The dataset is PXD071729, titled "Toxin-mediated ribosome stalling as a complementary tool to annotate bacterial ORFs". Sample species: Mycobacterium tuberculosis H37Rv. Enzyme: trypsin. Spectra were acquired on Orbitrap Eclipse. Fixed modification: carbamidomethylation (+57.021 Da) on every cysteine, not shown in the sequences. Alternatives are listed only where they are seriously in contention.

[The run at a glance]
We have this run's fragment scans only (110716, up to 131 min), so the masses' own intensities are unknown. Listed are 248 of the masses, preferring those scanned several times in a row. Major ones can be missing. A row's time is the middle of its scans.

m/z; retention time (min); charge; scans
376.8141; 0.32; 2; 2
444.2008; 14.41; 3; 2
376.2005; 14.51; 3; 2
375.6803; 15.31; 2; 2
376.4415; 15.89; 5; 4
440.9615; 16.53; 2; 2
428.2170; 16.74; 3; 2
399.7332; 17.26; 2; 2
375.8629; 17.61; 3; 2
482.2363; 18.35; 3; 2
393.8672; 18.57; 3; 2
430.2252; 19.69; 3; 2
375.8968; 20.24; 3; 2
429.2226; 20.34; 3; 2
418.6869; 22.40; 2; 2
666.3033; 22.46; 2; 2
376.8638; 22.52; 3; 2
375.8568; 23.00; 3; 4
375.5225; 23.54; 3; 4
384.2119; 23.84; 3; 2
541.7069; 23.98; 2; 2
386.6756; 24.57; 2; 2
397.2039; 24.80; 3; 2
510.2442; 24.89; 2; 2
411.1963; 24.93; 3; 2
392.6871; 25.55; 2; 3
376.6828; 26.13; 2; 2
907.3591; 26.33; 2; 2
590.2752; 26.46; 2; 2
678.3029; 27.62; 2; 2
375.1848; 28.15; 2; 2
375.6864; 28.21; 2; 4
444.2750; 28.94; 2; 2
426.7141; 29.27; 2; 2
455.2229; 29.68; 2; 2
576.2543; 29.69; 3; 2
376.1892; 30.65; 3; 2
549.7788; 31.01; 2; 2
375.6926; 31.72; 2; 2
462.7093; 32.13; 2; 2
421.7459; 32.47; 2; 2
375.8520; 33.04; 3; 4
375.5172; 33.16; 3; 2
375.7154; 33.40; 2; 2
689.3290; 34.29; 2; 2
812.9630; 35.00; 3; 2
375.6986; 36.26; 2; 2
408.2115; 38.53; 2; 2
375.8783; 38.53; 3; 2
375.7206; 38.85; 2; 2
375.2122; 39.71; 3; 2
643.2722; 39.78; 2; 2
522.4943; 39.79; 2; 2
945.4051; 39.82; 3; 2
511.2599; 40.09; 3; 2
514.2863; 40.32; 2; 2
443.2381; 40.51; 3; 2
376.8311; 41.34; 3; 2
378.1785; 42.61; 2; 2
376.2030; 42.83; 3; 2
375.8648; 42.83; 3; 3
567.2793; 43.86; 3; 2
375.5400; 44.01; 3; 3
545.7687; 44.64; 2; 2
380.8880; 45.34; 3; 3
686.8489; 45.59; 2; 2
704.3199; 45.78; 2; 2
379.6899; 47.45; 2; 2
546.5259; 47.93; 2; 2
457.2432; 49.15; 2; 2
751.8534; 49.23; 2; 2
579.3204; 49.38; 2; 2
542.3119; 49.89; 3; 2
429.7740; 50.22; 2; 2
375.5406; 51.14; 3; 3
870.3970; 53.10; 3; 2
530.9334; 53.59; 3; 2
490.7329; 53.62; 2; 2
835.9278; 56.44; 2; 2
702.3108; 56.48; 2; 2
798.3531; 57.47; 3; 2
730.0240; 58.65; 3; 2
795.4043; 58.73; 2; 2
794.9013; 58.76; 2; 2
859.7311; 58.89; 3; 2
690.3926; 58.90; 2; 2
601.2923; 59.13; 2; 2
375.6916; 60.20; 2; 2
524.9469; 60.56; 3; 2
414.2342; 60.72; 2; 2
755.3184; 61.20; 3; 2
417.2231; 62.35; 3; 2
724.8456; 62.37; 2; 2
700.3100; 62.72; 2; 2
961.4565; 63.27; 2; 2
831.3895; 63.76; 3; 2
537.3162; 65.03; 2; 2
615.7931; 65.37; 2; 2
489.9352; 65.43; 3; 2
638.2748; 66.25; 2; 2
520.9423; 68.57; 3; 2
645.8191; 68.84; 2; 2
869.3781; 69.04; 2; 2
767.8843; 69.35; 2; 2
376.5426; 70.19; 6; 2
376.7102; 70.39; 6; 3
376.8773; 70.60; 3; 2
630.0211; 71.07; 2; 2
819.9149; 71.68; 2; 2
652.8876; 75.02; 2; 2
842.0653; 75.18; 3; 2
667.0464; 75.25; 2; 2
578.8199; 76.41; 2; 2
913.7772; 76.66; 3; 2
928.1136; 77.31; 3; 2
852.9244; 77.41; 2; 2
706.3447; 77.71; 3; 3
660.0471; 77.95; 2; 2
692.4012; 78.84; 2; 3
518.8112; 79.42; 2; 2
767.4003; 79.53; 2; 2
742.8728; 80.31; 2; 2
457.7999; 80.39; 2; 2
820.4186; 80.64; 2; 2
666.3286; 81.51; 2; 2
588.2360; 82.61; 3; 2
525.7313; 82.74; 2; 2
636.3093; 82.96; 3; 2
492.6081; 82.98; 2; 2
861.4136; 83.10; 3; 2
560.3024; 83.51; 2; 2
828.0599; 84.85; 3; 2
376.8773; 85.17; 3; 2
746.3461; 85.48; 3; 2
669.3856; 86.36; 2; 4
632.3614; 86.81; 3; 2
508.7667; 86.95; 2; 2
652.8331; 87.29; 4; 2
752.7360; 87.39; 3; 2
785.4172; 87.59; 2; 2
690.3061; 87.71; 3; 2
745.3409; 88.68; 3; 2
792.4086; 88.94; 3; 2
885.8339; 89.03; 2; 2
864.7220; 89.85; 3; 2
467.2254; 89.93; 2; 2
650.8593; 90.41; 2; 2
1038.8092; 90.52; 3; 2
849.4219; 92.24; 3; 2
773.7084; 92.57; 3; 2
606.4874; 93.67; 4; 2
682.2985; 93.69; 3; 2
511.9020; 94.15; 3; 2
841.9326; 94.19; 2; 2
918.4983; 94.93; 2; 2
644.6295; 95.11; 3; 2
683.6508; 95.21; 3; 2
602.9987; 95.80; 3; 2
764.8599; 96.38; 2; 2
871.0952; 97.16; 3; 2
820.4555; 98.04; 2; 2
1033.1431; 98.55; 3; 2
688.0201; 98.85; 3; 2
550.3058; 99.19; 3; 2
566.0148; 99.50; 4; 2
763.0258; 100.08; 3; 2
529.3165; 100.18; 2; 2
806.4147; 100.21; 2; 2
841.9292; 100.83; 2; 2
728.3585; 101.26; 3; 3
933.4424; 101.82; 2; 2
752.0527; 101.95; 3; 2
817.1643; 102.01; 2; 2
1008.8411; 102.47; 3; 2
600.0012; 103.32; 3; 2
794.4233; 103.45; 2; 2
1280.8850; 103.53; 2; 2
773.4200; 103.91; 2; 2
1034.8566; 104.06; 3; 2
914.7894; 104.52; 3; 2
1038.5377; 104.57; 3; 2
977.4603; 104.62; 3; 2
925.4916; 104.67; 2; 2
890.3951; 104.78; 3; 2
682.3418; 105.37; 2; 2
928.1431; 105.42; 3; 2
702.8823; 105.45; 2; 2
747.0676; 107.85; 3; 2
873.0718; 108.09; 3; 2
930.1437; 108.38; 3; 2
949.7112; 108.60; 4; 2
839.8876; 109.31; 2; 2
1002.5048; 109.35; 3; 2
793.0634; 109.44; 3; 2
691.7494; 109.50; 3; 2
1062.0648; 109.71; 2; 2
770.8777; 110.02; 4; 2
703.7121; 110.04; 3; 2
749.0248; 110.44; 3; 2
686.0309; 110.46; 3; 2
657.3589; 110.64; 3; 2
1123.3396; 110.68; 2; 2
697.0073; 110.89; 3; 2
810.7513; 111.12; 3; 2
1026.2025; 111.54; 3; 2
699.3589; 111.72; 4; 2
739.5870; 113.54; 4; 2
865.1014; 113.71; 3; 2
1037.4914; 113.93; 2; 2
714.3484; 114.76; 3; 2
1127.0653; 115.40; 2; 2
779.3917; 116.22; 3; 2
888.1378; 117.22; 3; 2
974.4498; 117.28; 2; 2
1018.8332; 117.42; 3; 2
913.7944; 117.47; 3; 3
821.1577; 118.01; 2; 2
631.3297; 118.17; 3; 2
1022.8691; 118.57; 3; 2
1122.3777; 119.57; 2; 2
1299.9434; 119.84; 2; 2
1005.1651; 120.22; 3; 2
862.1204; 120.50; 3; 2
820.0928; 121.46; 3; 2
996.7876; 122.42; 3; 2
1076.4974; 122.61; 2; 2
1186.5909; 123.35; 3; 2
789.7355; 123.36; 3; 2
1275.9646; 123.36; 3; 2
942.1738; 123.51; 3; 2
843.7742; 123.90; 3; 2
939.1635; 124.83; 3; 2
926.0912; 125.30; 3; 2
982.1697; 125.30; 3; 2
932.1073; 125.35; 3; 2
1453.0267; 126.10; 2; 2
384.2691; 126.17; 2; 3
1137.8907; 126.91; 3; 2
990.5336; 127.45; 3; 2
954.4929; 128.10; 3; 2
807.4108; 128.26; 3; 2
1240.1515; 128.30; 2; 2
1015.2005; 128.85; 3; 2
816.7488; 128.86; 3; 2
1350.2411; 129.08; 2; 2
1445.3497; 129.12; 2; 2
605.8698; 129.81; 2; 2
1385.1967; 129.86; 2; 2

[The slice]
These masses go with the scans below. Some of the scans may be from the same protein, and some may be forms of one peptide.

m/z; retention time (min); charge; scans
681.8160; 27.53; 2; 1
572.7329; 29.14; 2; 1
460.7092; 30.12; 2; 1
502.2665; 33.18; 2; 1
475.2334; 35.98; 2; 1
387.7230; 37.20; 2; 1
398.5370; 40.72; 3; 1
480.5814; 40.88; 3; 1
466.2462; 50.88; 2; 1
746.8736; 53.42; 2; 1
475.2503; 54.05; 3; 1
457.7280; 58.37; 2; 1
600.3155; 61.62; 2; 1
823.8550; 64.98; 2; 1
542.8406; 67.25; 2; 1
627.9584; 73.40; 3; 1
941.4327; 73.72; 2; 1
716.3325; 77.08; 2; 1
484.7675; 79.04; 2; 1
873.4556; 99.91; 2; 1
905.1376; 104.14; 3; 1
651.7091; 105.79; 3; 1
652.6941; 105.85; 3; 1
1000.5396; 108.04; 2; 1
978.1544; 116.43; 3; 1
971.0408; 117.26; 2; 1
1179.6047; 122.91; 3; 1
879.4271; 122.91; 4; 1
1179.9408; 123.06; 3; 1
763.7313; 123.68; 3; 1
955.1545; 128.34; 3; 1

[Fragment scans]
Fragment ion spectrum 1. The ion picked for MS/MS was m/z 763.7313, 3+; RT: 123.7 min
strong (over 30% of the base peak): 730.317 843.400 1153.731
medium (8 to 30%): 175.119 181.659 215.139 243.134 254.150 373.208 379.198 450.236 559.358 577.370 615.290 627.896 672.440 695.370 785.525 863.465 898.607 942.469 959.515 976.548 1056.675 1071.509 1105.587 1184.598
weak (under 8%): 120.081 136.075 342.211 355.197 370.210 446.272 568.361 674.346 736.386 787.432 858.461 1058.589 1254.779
Peak annotations: y1 +R (175.119), y4 +YW(+3.99)S (615.290), y5 +D (730.317), y6 +L (843.400), y7 +V (942.469), y8 +E (1071.509), y9 +L (1184.598), b5 (370.210), b8 +PDL (695.370), b10 +PA (863.465), b11 +L (976.548), b12 +E (1105.587), a5 (342.211), imm. Y (136.075)
Candidate: LAGGAPDLPALELEVLDYW(+3.99)SR - 85%
Protein: Isoleucine--tRNA ligase (ileS, P9WFV3)

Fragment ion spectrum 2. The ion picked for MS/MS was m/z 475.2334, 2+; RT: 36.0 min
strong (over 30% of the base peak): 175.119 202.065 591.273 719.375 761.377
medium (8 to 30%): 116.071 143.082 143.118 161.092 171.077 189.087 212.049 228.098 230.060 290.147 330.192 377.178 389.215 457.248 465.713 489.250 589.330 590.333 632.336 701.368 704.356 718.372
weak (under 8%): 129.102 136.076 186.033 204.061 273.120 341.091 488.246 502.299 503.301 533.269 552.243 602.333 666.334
Peak annotations: y1 +R (175.119), y2 +D (290.147), y3 +S (377.178), y5 +DV (591.273), y6 +L (704.356), y7 +G (761.377), b2 +ST (189.087), y2-NH3 (273.120), b2-H2O (171.077), b3-H2O (228.098), a2 (161.092)
Candidate: STGLDVSDR - 99%
Protein: Isoleucine--tRNA ligase (ileS, P9WFV3)

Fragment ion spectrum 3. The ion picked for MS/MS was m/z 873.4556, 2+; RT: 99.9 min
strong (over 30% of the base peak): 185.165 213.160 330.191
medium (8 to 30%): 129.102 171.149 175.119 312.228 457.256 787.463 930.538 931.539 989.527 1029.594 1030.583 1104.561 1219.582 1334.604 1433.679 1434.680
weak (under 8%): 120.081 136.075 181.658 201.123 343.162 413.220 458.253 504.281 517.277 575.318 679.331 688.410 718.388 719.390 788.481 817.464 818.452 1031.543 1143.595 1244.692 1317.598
Peak annotations: y1 +R (175.119), y4 +SLE (504.281), y5 +A (575.318), y6 +L (688.410), y7 +V (787.463), y9 +SD (989.527), y10 +D (1104.561), y11 +D (1219.582), y12 +D (1334.604), y13 +V (1433.679), b2 +VL (213.160), b3 +V (312.228), y12-NH3 (1317.598), a2 (185.165), int SL (201.123), y13 isotope (1434.680)
Candidate: VLVVDDDSDVLASLER isolated at M+1 - 90%
Protein: Transcriptional regulatory protein PrrA (prrA, P9WGM1)

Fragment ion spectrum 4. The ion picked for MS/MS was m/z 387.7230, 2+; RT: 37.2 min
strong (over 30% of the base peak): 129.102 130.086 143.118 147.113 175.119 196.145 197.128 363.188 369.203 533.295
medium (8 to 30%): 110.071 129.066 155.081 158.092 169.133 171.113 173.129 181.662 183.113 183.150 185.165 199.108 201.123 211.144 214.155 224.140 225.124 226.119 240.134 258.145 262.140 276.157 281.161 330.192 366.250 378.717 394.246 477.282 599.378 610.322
Peak annotations: y1 +K (147.113), y2 +D (262.140), y3 +T (363.188), y5 +GI (533.295), y1-H2O (129.102), y1-NH3 (130.086), y5-H2O 2+ (258.145), b2-H2O (224.140), b2-NH3 (225.124), b3-H2O (281.161), b4-H2O (394.246), b6-H2O (610.322), a2 (214.155), p-H2O 2+ (378.717)
Candidate: QLGITDK - 99%
Protein: Isoleucine--tRNA ligase (ileS, P9WFV3)

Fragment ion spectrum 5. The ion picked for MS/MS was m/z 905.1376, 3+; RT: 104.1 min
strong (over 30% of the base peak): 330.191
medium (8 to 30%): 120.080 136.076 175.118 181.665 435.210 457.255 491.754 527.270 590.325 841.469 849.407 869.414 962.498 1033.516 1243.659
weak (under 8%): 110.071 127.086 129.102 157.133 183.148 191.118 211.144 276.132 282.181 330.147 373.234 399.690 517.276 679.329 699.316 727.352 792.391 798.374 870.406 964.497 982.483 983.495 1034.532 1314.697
Peak annotations: y1 +R (175.118), y6 (590.325), y8 +SD (792.391), y9 +G (849.407), y10 +I (962.498), y11 +A (1033.516), y11 2+ (517.276), y13 +PL (1243.659), y14 +A (1314.697), b11 (798.374), b12 +A (869.414), b13 +L (982.483), b13-H2O (964.497), int APL (282.181), imm. F (120.080)
Candidate: VPGGSGGGSAAALAAFQAPLAIGSDTGGSIR - 90%
Protein: Glutamyl-tRNA(Gln) amidotransferase subunit A (gatA, P9WQA1)

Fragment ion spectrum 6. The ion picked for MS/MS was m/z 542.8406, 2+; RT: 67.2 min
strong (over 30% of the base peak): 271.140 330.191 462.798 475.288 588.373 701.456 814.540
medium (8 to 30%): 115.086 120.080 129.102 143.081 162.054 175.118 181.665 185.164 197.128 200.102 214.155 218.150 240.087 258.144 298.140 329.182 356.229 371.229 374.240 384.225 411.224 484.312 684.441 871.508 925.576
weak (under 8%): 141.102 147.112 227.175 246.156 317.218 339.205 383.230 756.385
Peak annotations: y1 +K (147.112), y2 +A (218.150), y3 +V (317.218), y4 +G (374.240), y5 +T (475.288), y6 +L (588.373), y7 +I (701.456), y8 +I (814.540), b2 +AA (143.081), b3 +Q (271.140), b4 +I (384.225), y1-H2O (129.102), y4-H2O (356.229), y9-NH3 (925.576), y9-H2O 2+ (462.798), a2 (115.086), int AQ (200.102), int II (227.175), int TGV (258.144), int TGVA (329.182), int LTGV (371.229)
Candidate: AAQIILTGVAK - 99%
Protein: Putative oxidoreductase SadH (Rv1245c, O50460)

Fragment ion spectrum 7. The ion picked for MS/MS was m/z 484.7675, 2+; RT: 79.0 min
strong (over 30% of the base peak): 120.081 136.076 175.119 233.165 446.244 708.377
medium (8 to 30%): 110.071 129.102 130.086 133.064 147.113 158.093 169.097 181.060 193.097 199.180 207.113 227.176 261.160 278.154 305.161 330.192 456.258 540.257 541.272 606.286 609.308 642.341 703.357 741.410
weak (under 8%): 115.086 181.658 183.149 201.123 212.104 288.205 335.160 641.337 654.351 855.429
Peak annotations: y1 +K (147.113), y2 +M (278.154), y4 +PA (446.244), y5 +Y (609.308), y5 2+ (305.161), y6 +V (708.377), b2 +FL (261.160), y1-H2O (129.102), y1-NH3 (130.086), a2 (233.165), int PA (169.097), imm. F (120.081), imm. Y (136.076)
Candidate: FLVYPAMK - 99%
Protein: Putative cytochrome P450 136 (cyp136, P9WPM7)

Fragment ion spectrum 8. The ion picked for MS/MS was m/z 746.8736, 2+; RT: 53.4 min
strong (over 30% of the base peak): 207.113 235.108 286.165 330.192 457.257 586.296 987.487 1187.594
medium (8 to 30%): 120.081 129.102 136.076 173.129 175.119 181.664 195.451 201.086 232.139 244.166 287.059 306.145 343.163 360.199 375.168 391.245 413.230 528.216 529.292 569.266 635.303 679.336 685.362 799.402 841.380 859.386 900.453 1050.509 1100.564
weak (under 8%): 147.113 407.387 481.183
Peak annotations: y1 +R (175.119), y2 +G (232.139), y3 +Q (360.199), y5 +PE (586.296), y6 +V (685.362), y7 +N (799.402), y8 +T (900.453), y9 +S (987.487), y10 +I (1100.564), y11 +S (1187.594), b2 +AY (235.108), b3 +A (306.145), y5-NH3 (569.266), b4-H2O (375.168), a2 (207.113), imm. Y (136.076)
Candidate: AYASISTNVPEQGR - 99%
Protein: Uncharacterized protein (Rv3196A, L7N668)

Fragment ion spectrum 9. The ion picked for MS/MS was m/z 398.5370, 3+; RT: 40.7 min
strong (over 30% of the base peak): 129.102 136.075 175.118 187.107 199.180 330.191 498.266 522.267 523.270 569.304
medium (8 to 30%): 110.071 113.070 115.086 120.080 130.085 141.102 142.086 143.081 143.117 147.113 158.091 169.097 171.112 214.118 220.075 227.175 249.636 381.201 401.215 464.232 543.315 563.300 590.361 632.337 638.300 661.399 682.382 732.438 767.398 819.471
Peak annotations: y1 +K (147.113), y5 (590.361), y6 +A (661.399), y7 +A (732.438), y8 +S (819.471), y1-H2O (129.102), y1-NH3 (130.085), a2 (187.107)
Candidate: DVCSAASSLRK - 99%
Protein: Isoleucine--tRNA ligase (ileS, P9WFV3)

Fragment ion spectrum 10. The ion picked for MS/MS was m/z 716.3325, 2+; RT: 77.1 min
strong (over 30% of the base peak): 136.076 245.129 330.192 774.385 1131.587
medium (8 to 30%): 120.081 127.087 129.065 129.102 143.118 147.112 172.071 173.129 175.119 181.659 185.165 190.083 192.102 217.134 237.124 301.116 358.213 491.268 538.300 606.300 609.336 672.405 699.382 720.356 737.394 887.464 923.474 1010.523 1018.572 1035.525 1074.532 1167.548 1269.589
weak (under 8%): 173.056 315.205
Peak annotations: y1 +R (175.119), y4 +YVT (538.300), y5 +A (609.336), y6 +Q (737.394), y7 +W (923.474), y9 +DE (1167.548), y3-NH3 (358.213), a2 (237.124), imm. Y (136.076)
Candidate: YTDEWQAYVTR - 99%
Protein: Isoleucine--tRNA ligase (ileS, P9WFV3)
Apparently also in the isolation window: DGQPFIPADCLAK (2+, m/z 716.35): y1 (147.112), b2 (173.056), b3 (301.116), y4 (491.268), y7 (774.385), y8 (887.464), y10 (1131.587)

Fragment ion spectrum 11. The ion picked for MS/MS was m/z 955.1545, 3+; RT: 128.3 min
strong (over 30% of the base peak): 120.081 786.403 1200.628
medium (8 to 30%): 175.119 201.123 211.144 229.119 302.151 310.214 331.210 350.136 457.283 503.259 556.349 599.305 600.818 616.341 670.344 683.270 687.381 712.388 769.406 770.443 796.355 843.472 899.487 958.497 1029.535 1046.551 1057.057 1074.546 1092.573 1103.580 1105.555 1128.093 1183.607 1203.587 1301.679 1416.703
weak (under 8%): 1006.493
Peak annotations: y1 +R (175.119), y3 +GV (331.210), y5 +GD (503.259), y6 +I (616.341), y7 +A (687.381), y9 +GV (843.472), y10 +D (958.497), y11 +A (1029.535), b2 +DL (229.119), b6 (599.305), b7 +I (712.388), a2 (201.123), imm. F (120.081)
Candidate: DLIAGEILATDFEFADLADGVAIGDGVR - 90%
Protein: Isoleucine--tRNA ligase (ileS, P9WFV3)

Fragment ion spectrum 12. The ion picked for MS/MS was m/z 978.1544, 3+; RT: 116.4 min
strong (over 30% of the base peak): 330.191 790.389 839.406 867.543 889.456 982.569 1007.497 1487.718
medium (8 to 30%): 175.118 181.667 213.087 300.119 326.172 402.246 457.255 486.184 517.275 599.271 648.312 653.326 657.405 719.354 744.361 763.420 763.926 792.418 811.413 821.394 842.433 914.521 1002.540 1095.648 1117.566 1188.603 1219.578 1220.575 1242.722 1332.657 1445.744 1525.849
Peak annotations: y1 +R (175.118), y3 +QV (402.246), y4 +D (517.275), y5 +M (648.312), y6 +A (719.354), y7 +A (790.389), y8 +V (889.456), y9 +L (1002.540), y10 +D (1117.566), y11 +A (1188.603), y14 +PSD (1487.718), y14 2+ (744.361), b6 (653.326), b7 +W (839.406), b9 +PA (1007.497), b11 +PD (1219.578), b12 +L (1332.657), b13 +L (1445.744), b7-H2O (821.394), a7 (811.413), int PD (213.087), int PSD (300.119), int PDL (326.172), int PSDAD (486.184), int PSDADL (599.271), b11 isotope (1220.575)
Candidate: SVHLTDWPAPDLLPSDADLVAAMDQVR - 99%
Protein: Isoleucine--tRNA ligase (ileS, P9WFV3)
Apparently also in the isolation window: VTATGPGEFLDPLGGLAALR (2+, m/z 978.03): y7 (657.405), y9 (867.543), y10 (982.569), y11 (1095.648), y12 (1242.722)

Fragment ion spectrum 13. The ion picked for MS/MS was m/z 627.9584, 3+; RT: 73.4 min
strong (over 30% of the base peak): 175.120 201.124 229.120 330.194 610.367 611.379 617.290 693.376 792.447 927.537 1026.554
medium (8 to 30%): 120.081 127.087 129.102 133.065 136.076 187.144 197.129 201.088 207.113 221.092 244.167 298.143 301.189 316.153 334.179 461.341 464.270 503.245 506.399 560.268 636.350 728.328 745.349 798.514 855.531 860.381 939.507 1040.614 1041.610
Peak annotations: y1 +R (175.120), y4 +PCA (503.245), y5 +G (560.268), y6 +G (617.290), y7 +Q (745.349), y8 +D (860.381), b2 +YG (221.092), b3 +L (334.179), y7-NH3 (728.328), imm. Y (136.076)
Candidate: YGLVACASSLDQGGPCAR - 90%
Protein: Glutamyl-tRNA(Gln) amidotransferase subunit A (gatA, P9WQA1)
Apparently also in the isolation window: VESFVGYVAQR (2+, m/z 627.83): b2 (229.120), b3 (316.153), y5 (636.350), y6 (693.376), y7 (792.447), y9 (1026.554)

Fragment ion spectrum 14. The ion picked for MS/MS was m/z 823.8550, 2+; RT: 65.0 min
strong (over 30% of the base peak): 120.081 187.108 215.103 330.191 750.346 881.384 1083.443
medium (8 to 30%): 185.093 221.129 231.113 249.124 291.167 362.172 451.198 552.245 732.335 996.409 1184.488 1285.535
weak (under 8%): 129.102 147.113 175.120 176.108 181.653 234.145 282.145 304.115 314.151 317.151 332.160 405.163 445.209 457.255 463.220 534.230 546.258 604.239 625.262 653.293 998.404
Peak annotations: y1 +K (147.113), y2 +S (234.145), y3 +G (291.167), y4 +C (451.198), y5 +T (552.245), y6 +T (653.293), y7 +P (750.346), y8 +M (881.384), y9 +D (996.409), y10 +S (1083.443), y11 +T (1184.488), y12 +T (1285.535), b2 +DV (215.103), b3 +F (362.172), b4 +T (463.220), y1-H2O (129.102), y5-H2O (534.230), y7-H2O (732.335), b4-H2O (445.209), b5-H2O (546.258), a2 (187.108), int FT-CO (221.129), int FT-H2O (231.113), int FT (249.124), int TSD (304.115), int TTSD (405.163), int PTTCGS (604.239), imm. F (120.081)
Candidate: DVFTTSDMPTTCGSK - 99%
Protein: Glutamyl-tRNA(Gln) amidotransferase subunit A (gatA, P9WQA1)

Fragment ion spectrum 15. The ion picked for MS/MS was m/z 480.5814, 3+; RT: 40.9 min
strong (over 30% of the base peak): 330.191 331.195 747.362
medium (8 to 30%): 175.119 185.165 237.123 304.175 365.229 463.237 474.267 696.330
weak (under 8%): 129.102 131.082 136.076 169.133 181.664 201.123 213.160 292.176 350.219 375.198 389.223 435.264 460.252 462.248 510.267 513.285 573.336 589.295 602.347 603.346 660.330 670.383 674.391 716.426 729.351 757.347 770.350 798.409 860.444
Peak annotations: y1 +R (175.119), y3 +AE (375.198), y4 +V (474.267), y5 +V (573.336), y6 +P (670.383), b2 +VI (213.160), b3 +H (350.219), b7 (770.350), a2 (185.165)
Candidate: VIHTGM(+15.99)DPVVAER - 99%
Protein: Arginine deiminase (arcA, P9WQ05)
Apparently also in the isolation window: VLSAEAVDR (2+, m/z 480.26): y4 (460.252), y5 (589.295), y6 (660.330), y7 (747.362), y8 (860.444)

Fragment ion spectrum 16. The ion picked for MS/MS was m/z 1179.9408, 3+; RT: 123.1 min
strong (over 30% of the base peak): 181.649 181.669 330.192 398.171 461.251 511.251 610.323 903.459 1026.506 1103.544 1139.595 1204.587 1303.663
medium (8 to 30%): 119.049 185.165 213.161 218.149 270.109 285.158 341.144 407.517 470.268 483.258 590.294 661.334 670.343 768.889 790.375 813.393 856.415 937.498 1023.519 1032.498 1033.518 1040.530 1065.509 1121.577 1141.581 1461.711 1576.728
Peak annotations: y2 +AK (218.149), y4 +GW (461.251), y5 +E (590.294), y6 +A (661.334), y7 +E (790.375), y8 +L (903.459), y9 +E (1032.498), y10 +A (1103.544), y11 +T (1204.587), y12 +V (1303.663), y14 +GT (1461.711), y15 +D (1576.728), b2 +LV (213.161), b5 +AAD (470.268), b11 (1026.506), b12 +L (1139.595), b12-H2O (1121.577), a2 (185.165), int PDG (270.109), int PDGA (341.144), int PDGAG (398.171), int PDGAGL (511.251)
Candidate: LVAADPESTAALPDGAGLVVLDGTVTAELEAEGWAK isolated at M+1 - 90%
Protein: Isoleucine--tRNA ligase (ileS, P9WFV3)

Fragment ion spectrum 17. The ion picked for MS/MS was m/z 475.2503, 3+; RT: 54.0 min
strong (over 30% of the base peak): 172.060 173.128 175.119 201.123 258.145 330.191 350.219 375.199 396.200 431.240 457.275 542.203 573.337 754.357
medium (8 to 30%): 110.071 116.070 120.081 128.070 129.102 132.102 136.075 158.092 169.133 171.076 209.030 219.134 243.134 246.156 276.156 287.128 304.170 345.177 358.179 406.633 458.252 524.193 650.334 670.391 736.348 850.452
Against scan 15, the neutral mass is about 15.99 Da lighter. Recurring here: that scan's b3, y1, y3, y5 and y6. Moved by the same mass: that scan's b7 to 754.357.
Peak annotations: y1 +R (175.119), y3 +AE (375.199), y5 +VV (573.337), y6 +P (670.391), b3 +VIH (350.219), b7 (754.357), y1-NH3 (158.092), b7-H2O (736.348), imm. H (110.071)
Candidate: VIHTGMDPVVAER - 90%
Protein: Arginine deiminase (arcA, P9WQ05)

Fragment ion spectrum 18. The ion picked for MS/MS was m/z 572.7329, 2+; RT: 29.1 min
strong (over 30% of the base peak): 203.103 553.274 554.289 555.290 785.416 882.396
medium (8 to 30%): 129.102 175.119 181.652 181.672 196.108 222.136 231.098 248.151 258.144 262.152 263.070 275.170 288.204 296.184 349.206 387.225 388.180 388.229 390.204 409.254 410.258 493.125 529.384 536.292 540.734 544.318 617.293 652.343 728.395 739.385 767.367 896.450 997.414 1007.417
Peak annotations: y1 +R (175.119), y2 +S (262.152), y3 +Q (390.204), y4 +Y (553.274), y5 +V (652.343), y6 +D (767.367), y7 +D (882.396), y8 +D (997.414), b2 +M(+15.99)D (263.070), b4 +DD (493.125), p-CH4SO 2+ (540.734)
Candidate: M(+15.99)DDDVYQSR - 99%
Protein: Isoleucine--tRNA ligase (ileS, P9WFV3)

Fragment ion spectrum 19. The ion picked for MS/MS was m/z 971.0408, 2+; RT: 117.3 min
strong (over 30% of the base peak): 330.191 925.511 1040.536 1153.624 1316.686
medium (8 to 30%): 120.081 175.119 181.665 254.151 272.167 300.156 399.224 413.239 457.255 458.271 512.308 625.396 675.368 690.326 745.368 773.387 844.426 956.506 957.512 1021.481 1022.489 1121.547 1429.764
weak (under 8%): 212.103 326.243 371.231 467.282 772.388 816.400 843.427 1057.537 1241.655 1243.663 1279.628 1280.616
Peak annotations: y1 +R (175.119), y4 +SPV (458.271), y9 (925.511), y10 +D (1040.536), y11 +I (1153.624), y12 +Y (1316.686), y13 +L (1429.764), b3 +ADL (300.156), b4 +V (399.224), b5 +L (512.308), b6 +L (625.396), a4 (371.231), int LVL (326.243)
Candidate: ADLVLLYIDPAALDSPVR - 99%
Protein: Glutathione S-transferase domain-containing protein (Rv2705c, O07206)
Apparently also in the isolation window: QAPNVFSVDGPVTTGPVWVLAGFGAQHR (3+, m/z 969.84): y7 (772.388), y8 (843.427), y9 (956.506), y11 (1241.655)

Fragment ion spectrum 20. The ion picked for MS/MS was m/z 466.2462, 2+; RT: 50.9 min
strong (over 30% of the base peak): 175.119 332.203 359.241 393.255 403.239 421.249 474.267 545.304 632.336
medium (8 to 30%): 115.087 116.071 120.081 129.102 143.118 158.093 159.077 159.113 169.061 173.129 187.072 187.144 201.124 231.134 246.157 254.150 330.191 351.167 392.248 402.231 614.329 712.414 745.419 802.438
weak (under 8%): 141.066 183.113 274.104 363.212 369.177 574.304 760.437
Peak annotations: y1 +R (175.119), y2 +A (246.157), y3 +L (359.241), y4 +D (474.267), y5 +A (545.304), y6 +S (632.336), y7 +L (745.419), y8 +G (802.438), b2 +EG (187.072), y1-NH3 (158.093), y6-H2O (614.329), b2-H2O (169.061), b4-H2O (369.177), a2 (159.077), int SAD (274.104)
Candidate: EGLSADLAR - 99%
Protein: Glutamate decarboxylase (gadB, I6YG46)

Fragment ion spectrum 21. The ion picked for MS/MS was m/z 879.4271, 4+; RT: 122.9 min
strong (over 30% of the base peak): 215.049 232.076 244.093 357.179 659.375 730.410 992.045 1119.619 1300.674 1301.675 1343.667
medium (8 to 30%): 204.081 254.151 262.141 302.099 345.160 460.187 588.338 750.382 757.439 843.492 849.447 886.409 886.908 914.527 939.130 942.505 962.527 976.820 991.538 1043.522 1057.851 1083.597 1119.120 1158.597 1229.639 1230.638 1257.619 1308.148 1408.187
Peak annotations: y2 +DK (262.141), y6 (588.338), y7 +A (659.375), y8 +A (730.410), y9 +L (843.492), y10 +A (914.527), y12 +DE (1158.597), y13 +A (1229.639), y14 +A (1300.674), b2 +AC (232.076), b3 +L (345.160), b4 +D (460.187), a2 (204.081), int LDQ (357.179), y13 isotope (1230.638), y14 isotope (1301.675)
Candidate: ACLDQIEATDETYHAFLHVAADEALAAAAAIDK - 90%
Protein: Glutamyl-tRNA(Gln) amidotransferase subunit A (gatA, P9WQA1)

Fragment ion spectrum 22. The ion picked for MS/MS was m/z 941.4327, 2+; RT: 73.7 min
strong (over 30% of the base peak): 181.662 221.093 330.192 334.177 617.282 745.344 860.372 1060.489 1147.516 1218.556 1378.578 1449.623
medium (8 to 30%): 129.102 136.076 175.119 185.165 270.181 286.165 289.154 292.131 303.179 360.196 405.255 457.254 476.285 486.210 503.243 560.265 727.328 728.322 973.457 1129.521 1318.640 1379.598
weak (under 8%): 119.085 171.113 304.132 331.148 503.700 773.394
Same neutral mass as scan 13, in a different charge state and at about the same time. The peaks in common include that scan's b2, b3, y1, y4, y5, y6, y7 and y8.
Peak annotations: y1 +R (175.119), y4 +PCA (503.243), y5 +G (560.265), y6 +G (617.282), y7 +Q (745.344), y8 +D (860.372), y9 +L (973.457), y10 +S (1060.489), y11 +S (1147.516), y12 +A (1218.556), y13 +C (1378.578), y14 +A (1449.623), b2 +YG (221.093), b3 +L (334.177), y4-NH3 (486.210), y7-NH3 (728.322), y11-H2O (1129.521), int GL (171.113), int GLV (270.181), imm. Y (136.076)
Candidate: YGLVACASSLDQGGPCAR - 99%
Protein: Glutamyl-tRNA(Gln) amidotransferase subunit A (gatA, P9WQA1)

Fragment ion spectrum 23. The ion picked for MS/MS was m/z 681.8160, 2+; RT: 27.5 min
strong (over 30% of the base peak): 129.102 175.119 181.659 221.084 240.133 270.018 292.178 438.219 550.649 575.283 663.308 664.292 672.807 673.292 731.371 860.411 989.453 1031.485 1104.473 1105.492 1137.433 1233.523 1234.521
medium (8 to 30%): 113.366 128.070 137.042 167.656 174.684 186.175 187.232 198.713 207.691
Peak annotations: y1 +R (175.119), y5 (575.283), y7 +GV (731.371), y8 +E (860.411), y9 +E (989.453), y10 +D (1104.473), y11 +E (1233.523), b2-H2O (240.133), y11 isotope (1234.521)
Candidate: KEDEEGVAEAER isolated at M+1 - 90%
Protein: ESX-1 secretion-associated protein EspE (espE, P9WJD3)

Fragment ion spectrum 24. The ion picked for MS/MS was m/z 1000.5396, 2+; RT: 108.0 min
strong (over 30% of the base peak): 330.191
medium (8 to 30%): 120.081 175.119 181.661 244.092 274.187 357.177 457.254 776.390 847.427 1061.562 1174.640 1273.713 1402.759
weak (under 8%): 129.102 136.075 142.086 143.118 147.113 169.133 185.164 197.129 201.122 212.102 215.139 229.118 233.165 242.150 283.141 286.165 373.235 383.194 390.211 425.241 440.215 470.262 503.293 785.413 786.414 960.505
Peak annotations: y1 +R (175.119), y4 +GTG (390.211), y5 +L (503.293), y8 +GSE (776.390), y9 +A (847.427), y10 +I (960.505), y11 +T (1061.562), y12 +L (1174.640), y13 +V (1273.713), y14 +E (1402.759), b2 +LQ (242.150), b3 +D (357.177), int DAG (244.092)
Candidate: LQDAGIEVLTIAGSELGTGR - 99%
Protein: Arginine deiminase (arcA, P9WQ05)

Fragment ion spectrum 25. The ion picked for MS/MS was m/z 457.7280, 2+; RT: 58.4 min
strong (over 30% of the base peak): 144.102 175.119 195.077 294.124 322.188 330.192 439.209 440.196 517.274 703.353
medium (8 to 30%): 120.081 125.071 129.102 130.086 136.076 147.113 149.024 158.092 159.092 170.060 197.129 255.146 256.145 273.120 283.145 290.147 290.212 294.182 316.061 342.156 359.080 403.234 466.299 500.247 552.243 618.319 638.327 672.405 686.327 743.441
Peak annotations: y1 +R (175.119), y2 +D (290.147), y3 +L (403.234), y4 +N (517.274), y5 +W (703.353), y1-NH3 (158.092), y2-NH3 (273.120), y4-NH3 (500.247), y5-NH3 (686.327), b2-NH3 (195.077), imm. W (159.092)
Candidate: NPWNLDR - 99%
Protein: Glutamyl-tRNA(Gln) amidotransferase subunit A (gatA, P9WQA1)

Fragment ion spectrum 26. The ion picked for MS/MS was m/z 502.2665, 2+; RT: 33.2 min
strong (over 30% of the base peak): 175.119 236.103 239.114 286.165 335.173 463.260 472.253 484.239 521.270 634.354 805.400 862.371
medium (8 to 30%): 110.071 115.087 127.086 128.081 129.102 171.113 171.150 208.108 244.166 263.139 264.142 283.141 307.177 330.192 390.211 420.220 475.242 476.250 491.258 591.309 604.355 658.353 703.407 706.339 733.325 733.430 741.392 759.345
Peak annotations: y1 +R (175.119), y4 +PAE (472.253), y5 2+ +V (286.165), y6 +S (658.353), y7 +M(+15.99) (805.400), y7-CH4SO (741.392), a2 (171.150)
Candidate: VVM(+15.99)SVPAER - 99%
Protein: Isoleucine--tRNA ligase (ileS, P9WFV3)

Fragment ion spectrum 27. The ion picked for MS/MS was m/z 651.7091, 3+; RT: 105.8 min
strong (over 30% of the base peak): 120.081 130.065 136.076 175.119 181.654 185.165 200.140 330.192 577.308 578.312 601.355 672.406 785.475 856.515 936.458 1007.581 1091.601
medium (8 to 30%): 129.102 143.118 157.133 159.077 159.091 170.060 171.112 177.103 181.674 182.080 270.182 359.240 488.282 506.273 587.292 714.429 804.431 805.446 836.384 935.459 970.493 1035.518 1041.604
Peak annotations: y1 +R (175.119), y3 +LA (359.240), y4 +E (488.282), y5 +I (601.355), y6 +A (672.406), y7 +L (785.475), y8 +A (856.515), y10 +GQ (1041.604), b2 +VA (171.112), b3 +V (270.182), a2 (143.118)
Candidate: VAVVTGAGSGIGQALAIELAR - 99%
Protein: Putative oxidoreductase SadH (Rv1245c, O50460)

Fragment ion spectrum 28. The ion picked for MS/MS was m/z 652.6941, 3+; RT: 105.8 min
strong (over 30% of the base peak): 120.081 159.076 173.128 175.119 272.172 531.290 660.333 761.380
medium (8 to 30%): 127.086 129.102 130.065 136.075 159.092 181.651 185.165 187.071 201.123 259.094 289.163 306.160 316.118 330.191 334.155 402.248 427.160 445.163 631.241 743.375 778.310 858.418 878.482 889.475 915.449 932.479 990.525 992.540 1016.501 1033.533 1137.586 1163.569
Peak annotations: y1 +R (175.119), y2 +P (272.172), y16 2+ (878.482), b2 +TV (201.123), a2 (173.128)
Candidate: TVLDTALLHQVIAGHDPR - 60%
Protein: Glutamyl-tRNA(Gln) amidotransferase subunit A (gatA, P9WQA1), if the peptide is right

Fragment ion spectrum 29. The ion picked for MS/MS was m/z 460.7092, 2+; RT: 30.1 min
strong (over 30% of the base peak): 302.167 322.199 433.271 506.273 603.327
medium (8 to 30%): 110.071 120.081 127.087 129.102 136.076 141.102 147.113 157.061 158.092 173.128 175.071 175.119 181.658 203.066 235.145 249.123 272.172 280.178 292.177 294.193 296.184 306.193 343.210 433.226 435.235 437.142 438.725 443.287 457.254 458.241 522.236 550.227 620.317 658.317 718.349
Peak annotations: y1 +R (175.119), y2 +P (272.172), y3 +Y (435.235), y4 +A (506.273), y5 +P (603.327), y5 2+ (302.167), y6 +D (718.349), b2 +SD (203.066), y1-NH3 (158.092), a2 (175.071), imm. Y (136.076)
Candidate: SDDPAYPR - 99%
Protein: Isoleucine--tRNA ligase (ileS, P9WFV3)

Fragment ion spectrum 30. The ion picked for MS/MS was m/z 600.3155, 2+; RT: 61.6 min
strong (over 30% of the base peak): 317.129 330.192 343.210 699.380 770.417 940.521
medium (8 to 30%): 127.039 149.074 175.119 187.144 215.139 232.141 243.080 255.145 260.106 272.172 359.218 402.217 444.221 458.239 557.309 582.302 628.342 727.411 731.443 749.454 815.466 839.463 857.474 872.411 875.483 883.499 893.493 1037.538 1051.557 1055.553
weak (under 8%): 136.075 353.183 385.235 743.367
Peak annotations: y1 +R (175.119), y2 +P (272.172), y3 +A (343.210), y4 +D (458.239), y5 +V (557.309), y6 +A (628.342), y7 +A (699.380), y8 +A (770.417), y9 +I (883.499), y10 +G (940.521), b2 +MQ (260.106), b3 +G (317.129), y2-NH3 (255.145), y11-NH3 (1051.557), b2-NH3 (243.080)
Candidate: MQGIAAAVDAPR - 99%
Protein: Arginine deiminase (arcA, P9WQ05)

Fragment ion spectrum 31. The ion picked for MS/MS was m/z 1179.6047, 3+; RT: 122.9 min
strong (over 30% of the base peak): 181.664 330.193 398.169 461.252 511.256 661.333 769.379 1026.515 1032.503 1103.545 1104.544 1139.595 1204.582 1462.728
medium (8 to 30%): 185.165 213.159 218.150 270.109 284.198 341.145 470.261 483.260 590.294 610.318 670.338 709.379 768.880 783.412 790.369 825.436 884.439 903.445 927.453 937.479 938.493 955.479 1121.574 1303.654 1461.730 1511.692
Peak annotations: y2 +AK (218.150), y4 +GW (461.252), y5 +E (590.294), y6 +A (661.333), y7 +E (790.369), y9 +EL (1032.503), y10 +A (1103.545), y11 +T (1204.582), y12 +V (1303.654), y14 +GT (1461.730), b2 +LV (213.159), b3 +A (284.198), b5 +AD (470.261), b9 (884.439), b10 +A (955.479), b11 +A (1026.515), b12 +L (1139.595), b12-H2O (1121.574), a2 (185.165), int PDG (270.109), int PDGA (341.145), int PDGAG (398.169), int PDGAGL (511.256), y14 isotope (1462.728)
Candidate: LVAADPESTAALPDGAGLVVLDGTVTAELEAEGWAK - 99%
Protein: Isoleucine--tRNA ligase (ileS, P9WFV3)

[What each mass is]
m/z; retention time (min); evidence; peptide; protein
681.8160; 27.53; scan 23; KEDEEGVAEAER isolated at M+1; espE
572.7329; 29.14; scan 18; M(+15.99)DDDVYQSR; ileS
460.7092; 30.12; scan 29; SDDPAYPR; ileS
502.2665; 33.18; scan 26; VVM(+15.99)SVPAER; ileS
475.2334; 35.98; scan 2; STGLDVSDR; ileS
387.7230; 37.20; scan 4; QLGITDK; ileS
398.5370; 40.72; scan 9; DVCSAASSLRK; ileS
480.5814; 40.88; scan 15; VIHTGM(+15.99)DPVVAER; arcA
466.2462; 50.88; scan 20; EGLSADLAR; gadB
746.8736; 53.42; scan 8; AYASISTNVPEQGR; Uncharacterized protein (L7N668)
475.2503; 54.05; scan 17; VIHTGMDPVVAER; arcA
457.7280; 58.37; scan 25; NPWNLDR; gatA
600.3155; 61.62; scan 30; MQGIAAAVDAPR; arcA
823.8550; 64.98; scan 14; DVFTTSDMPTTCGSK; gatA
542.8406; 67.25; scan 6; AAQIILTGVAK; Putative oxidoreductase SadH (O50460)
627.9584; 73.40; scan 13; YGLVACASSLDQGGPCAR; gatA
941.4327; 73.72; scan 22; YGLVACASSLDQGGPCAR; gatA
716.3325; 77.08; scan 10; YTDEWQAYVTR; ileS
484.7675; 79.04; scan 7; FLVYPAMK; cyp136
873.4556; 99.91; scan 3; VLVVDDDSDVLASLER isolated at M+1; prrA
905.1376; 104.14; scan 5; VPGGSGGGSAAALAAFQAPLAIGSDTGGSIR; gatA
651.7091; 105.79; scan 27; VAVVTGAGSGIGQALAIELAR; Putative oxidoreductase SadH (O50460)
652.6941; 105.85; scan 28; TVLDTALLHQVIAGHDPR (uncertain); gatA, if the peptide is right
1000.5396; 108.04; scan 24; LQDAGIEVLTIAGSELGTGR; arcA
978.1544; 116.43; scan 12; SVHLTDWPAPDLLPSDADLVAAMDQVR; ileS
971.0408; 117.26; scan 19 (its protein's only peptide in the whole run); ADLVLLYIDPAALDSPVR; Glutathione S-transferase domain-containing protein (O07206) (rests on one peptide)
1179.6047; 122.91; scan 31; LVAADPESTAALPDGAGLVVLDGTVTAELEAEGWAK; ileS
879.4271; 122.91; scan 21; ACLDQIEATDETYHAFLHVAADEALAAAAAIDK; gatA
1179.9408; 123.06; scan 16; LVAADPESTAALPDGAGLVVLDGTVTAELEAEGWAK isolated at M+1; ileS
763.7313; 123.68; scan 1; LAGGAPDLPALELEVLDYW(+3.99)SR; ileS
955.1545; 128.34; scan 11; DLIAGEILATDFEFADLADGVAIGDGVR; ileS

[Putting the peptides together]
- Scans 1, 2, 4, 9, 10, 11, 12, 16, 18, 26, 29 and 31: 11 peptides of Isoleucine--tRNA ligase (ileS, P9WFV3). These scans cover residues 9-29, 104-110, 132-142, 201-209, 486-493, 792-829, 933-968, 980-988, 991-999 and 1008-1035 of its 1041 residues.
- Scans 5, 13, 14, 21, 22 and 25: 5 peptides of Glutamyl-tRNA(Gln) amidotransferase subunit A (gatA, P9WQA1). These scans cover residues 29-61, 82-96, 145-182 and 203-220 of its 494 residues. Scan 28 may belong here too.
- Scans 6 and 27: 2 peptides of Putative oxidoreductase SadH (Rv1245c, O50460). These scans cover residues 8-28 and 225-235 of its 276 residues.
- Scans 15, 17, 24 and 30: 3 peptides of Arginine deiminase (arcA, P9WQ05). These scans cover residues 85-96, 326-338 and 368-387 of its 402 residues.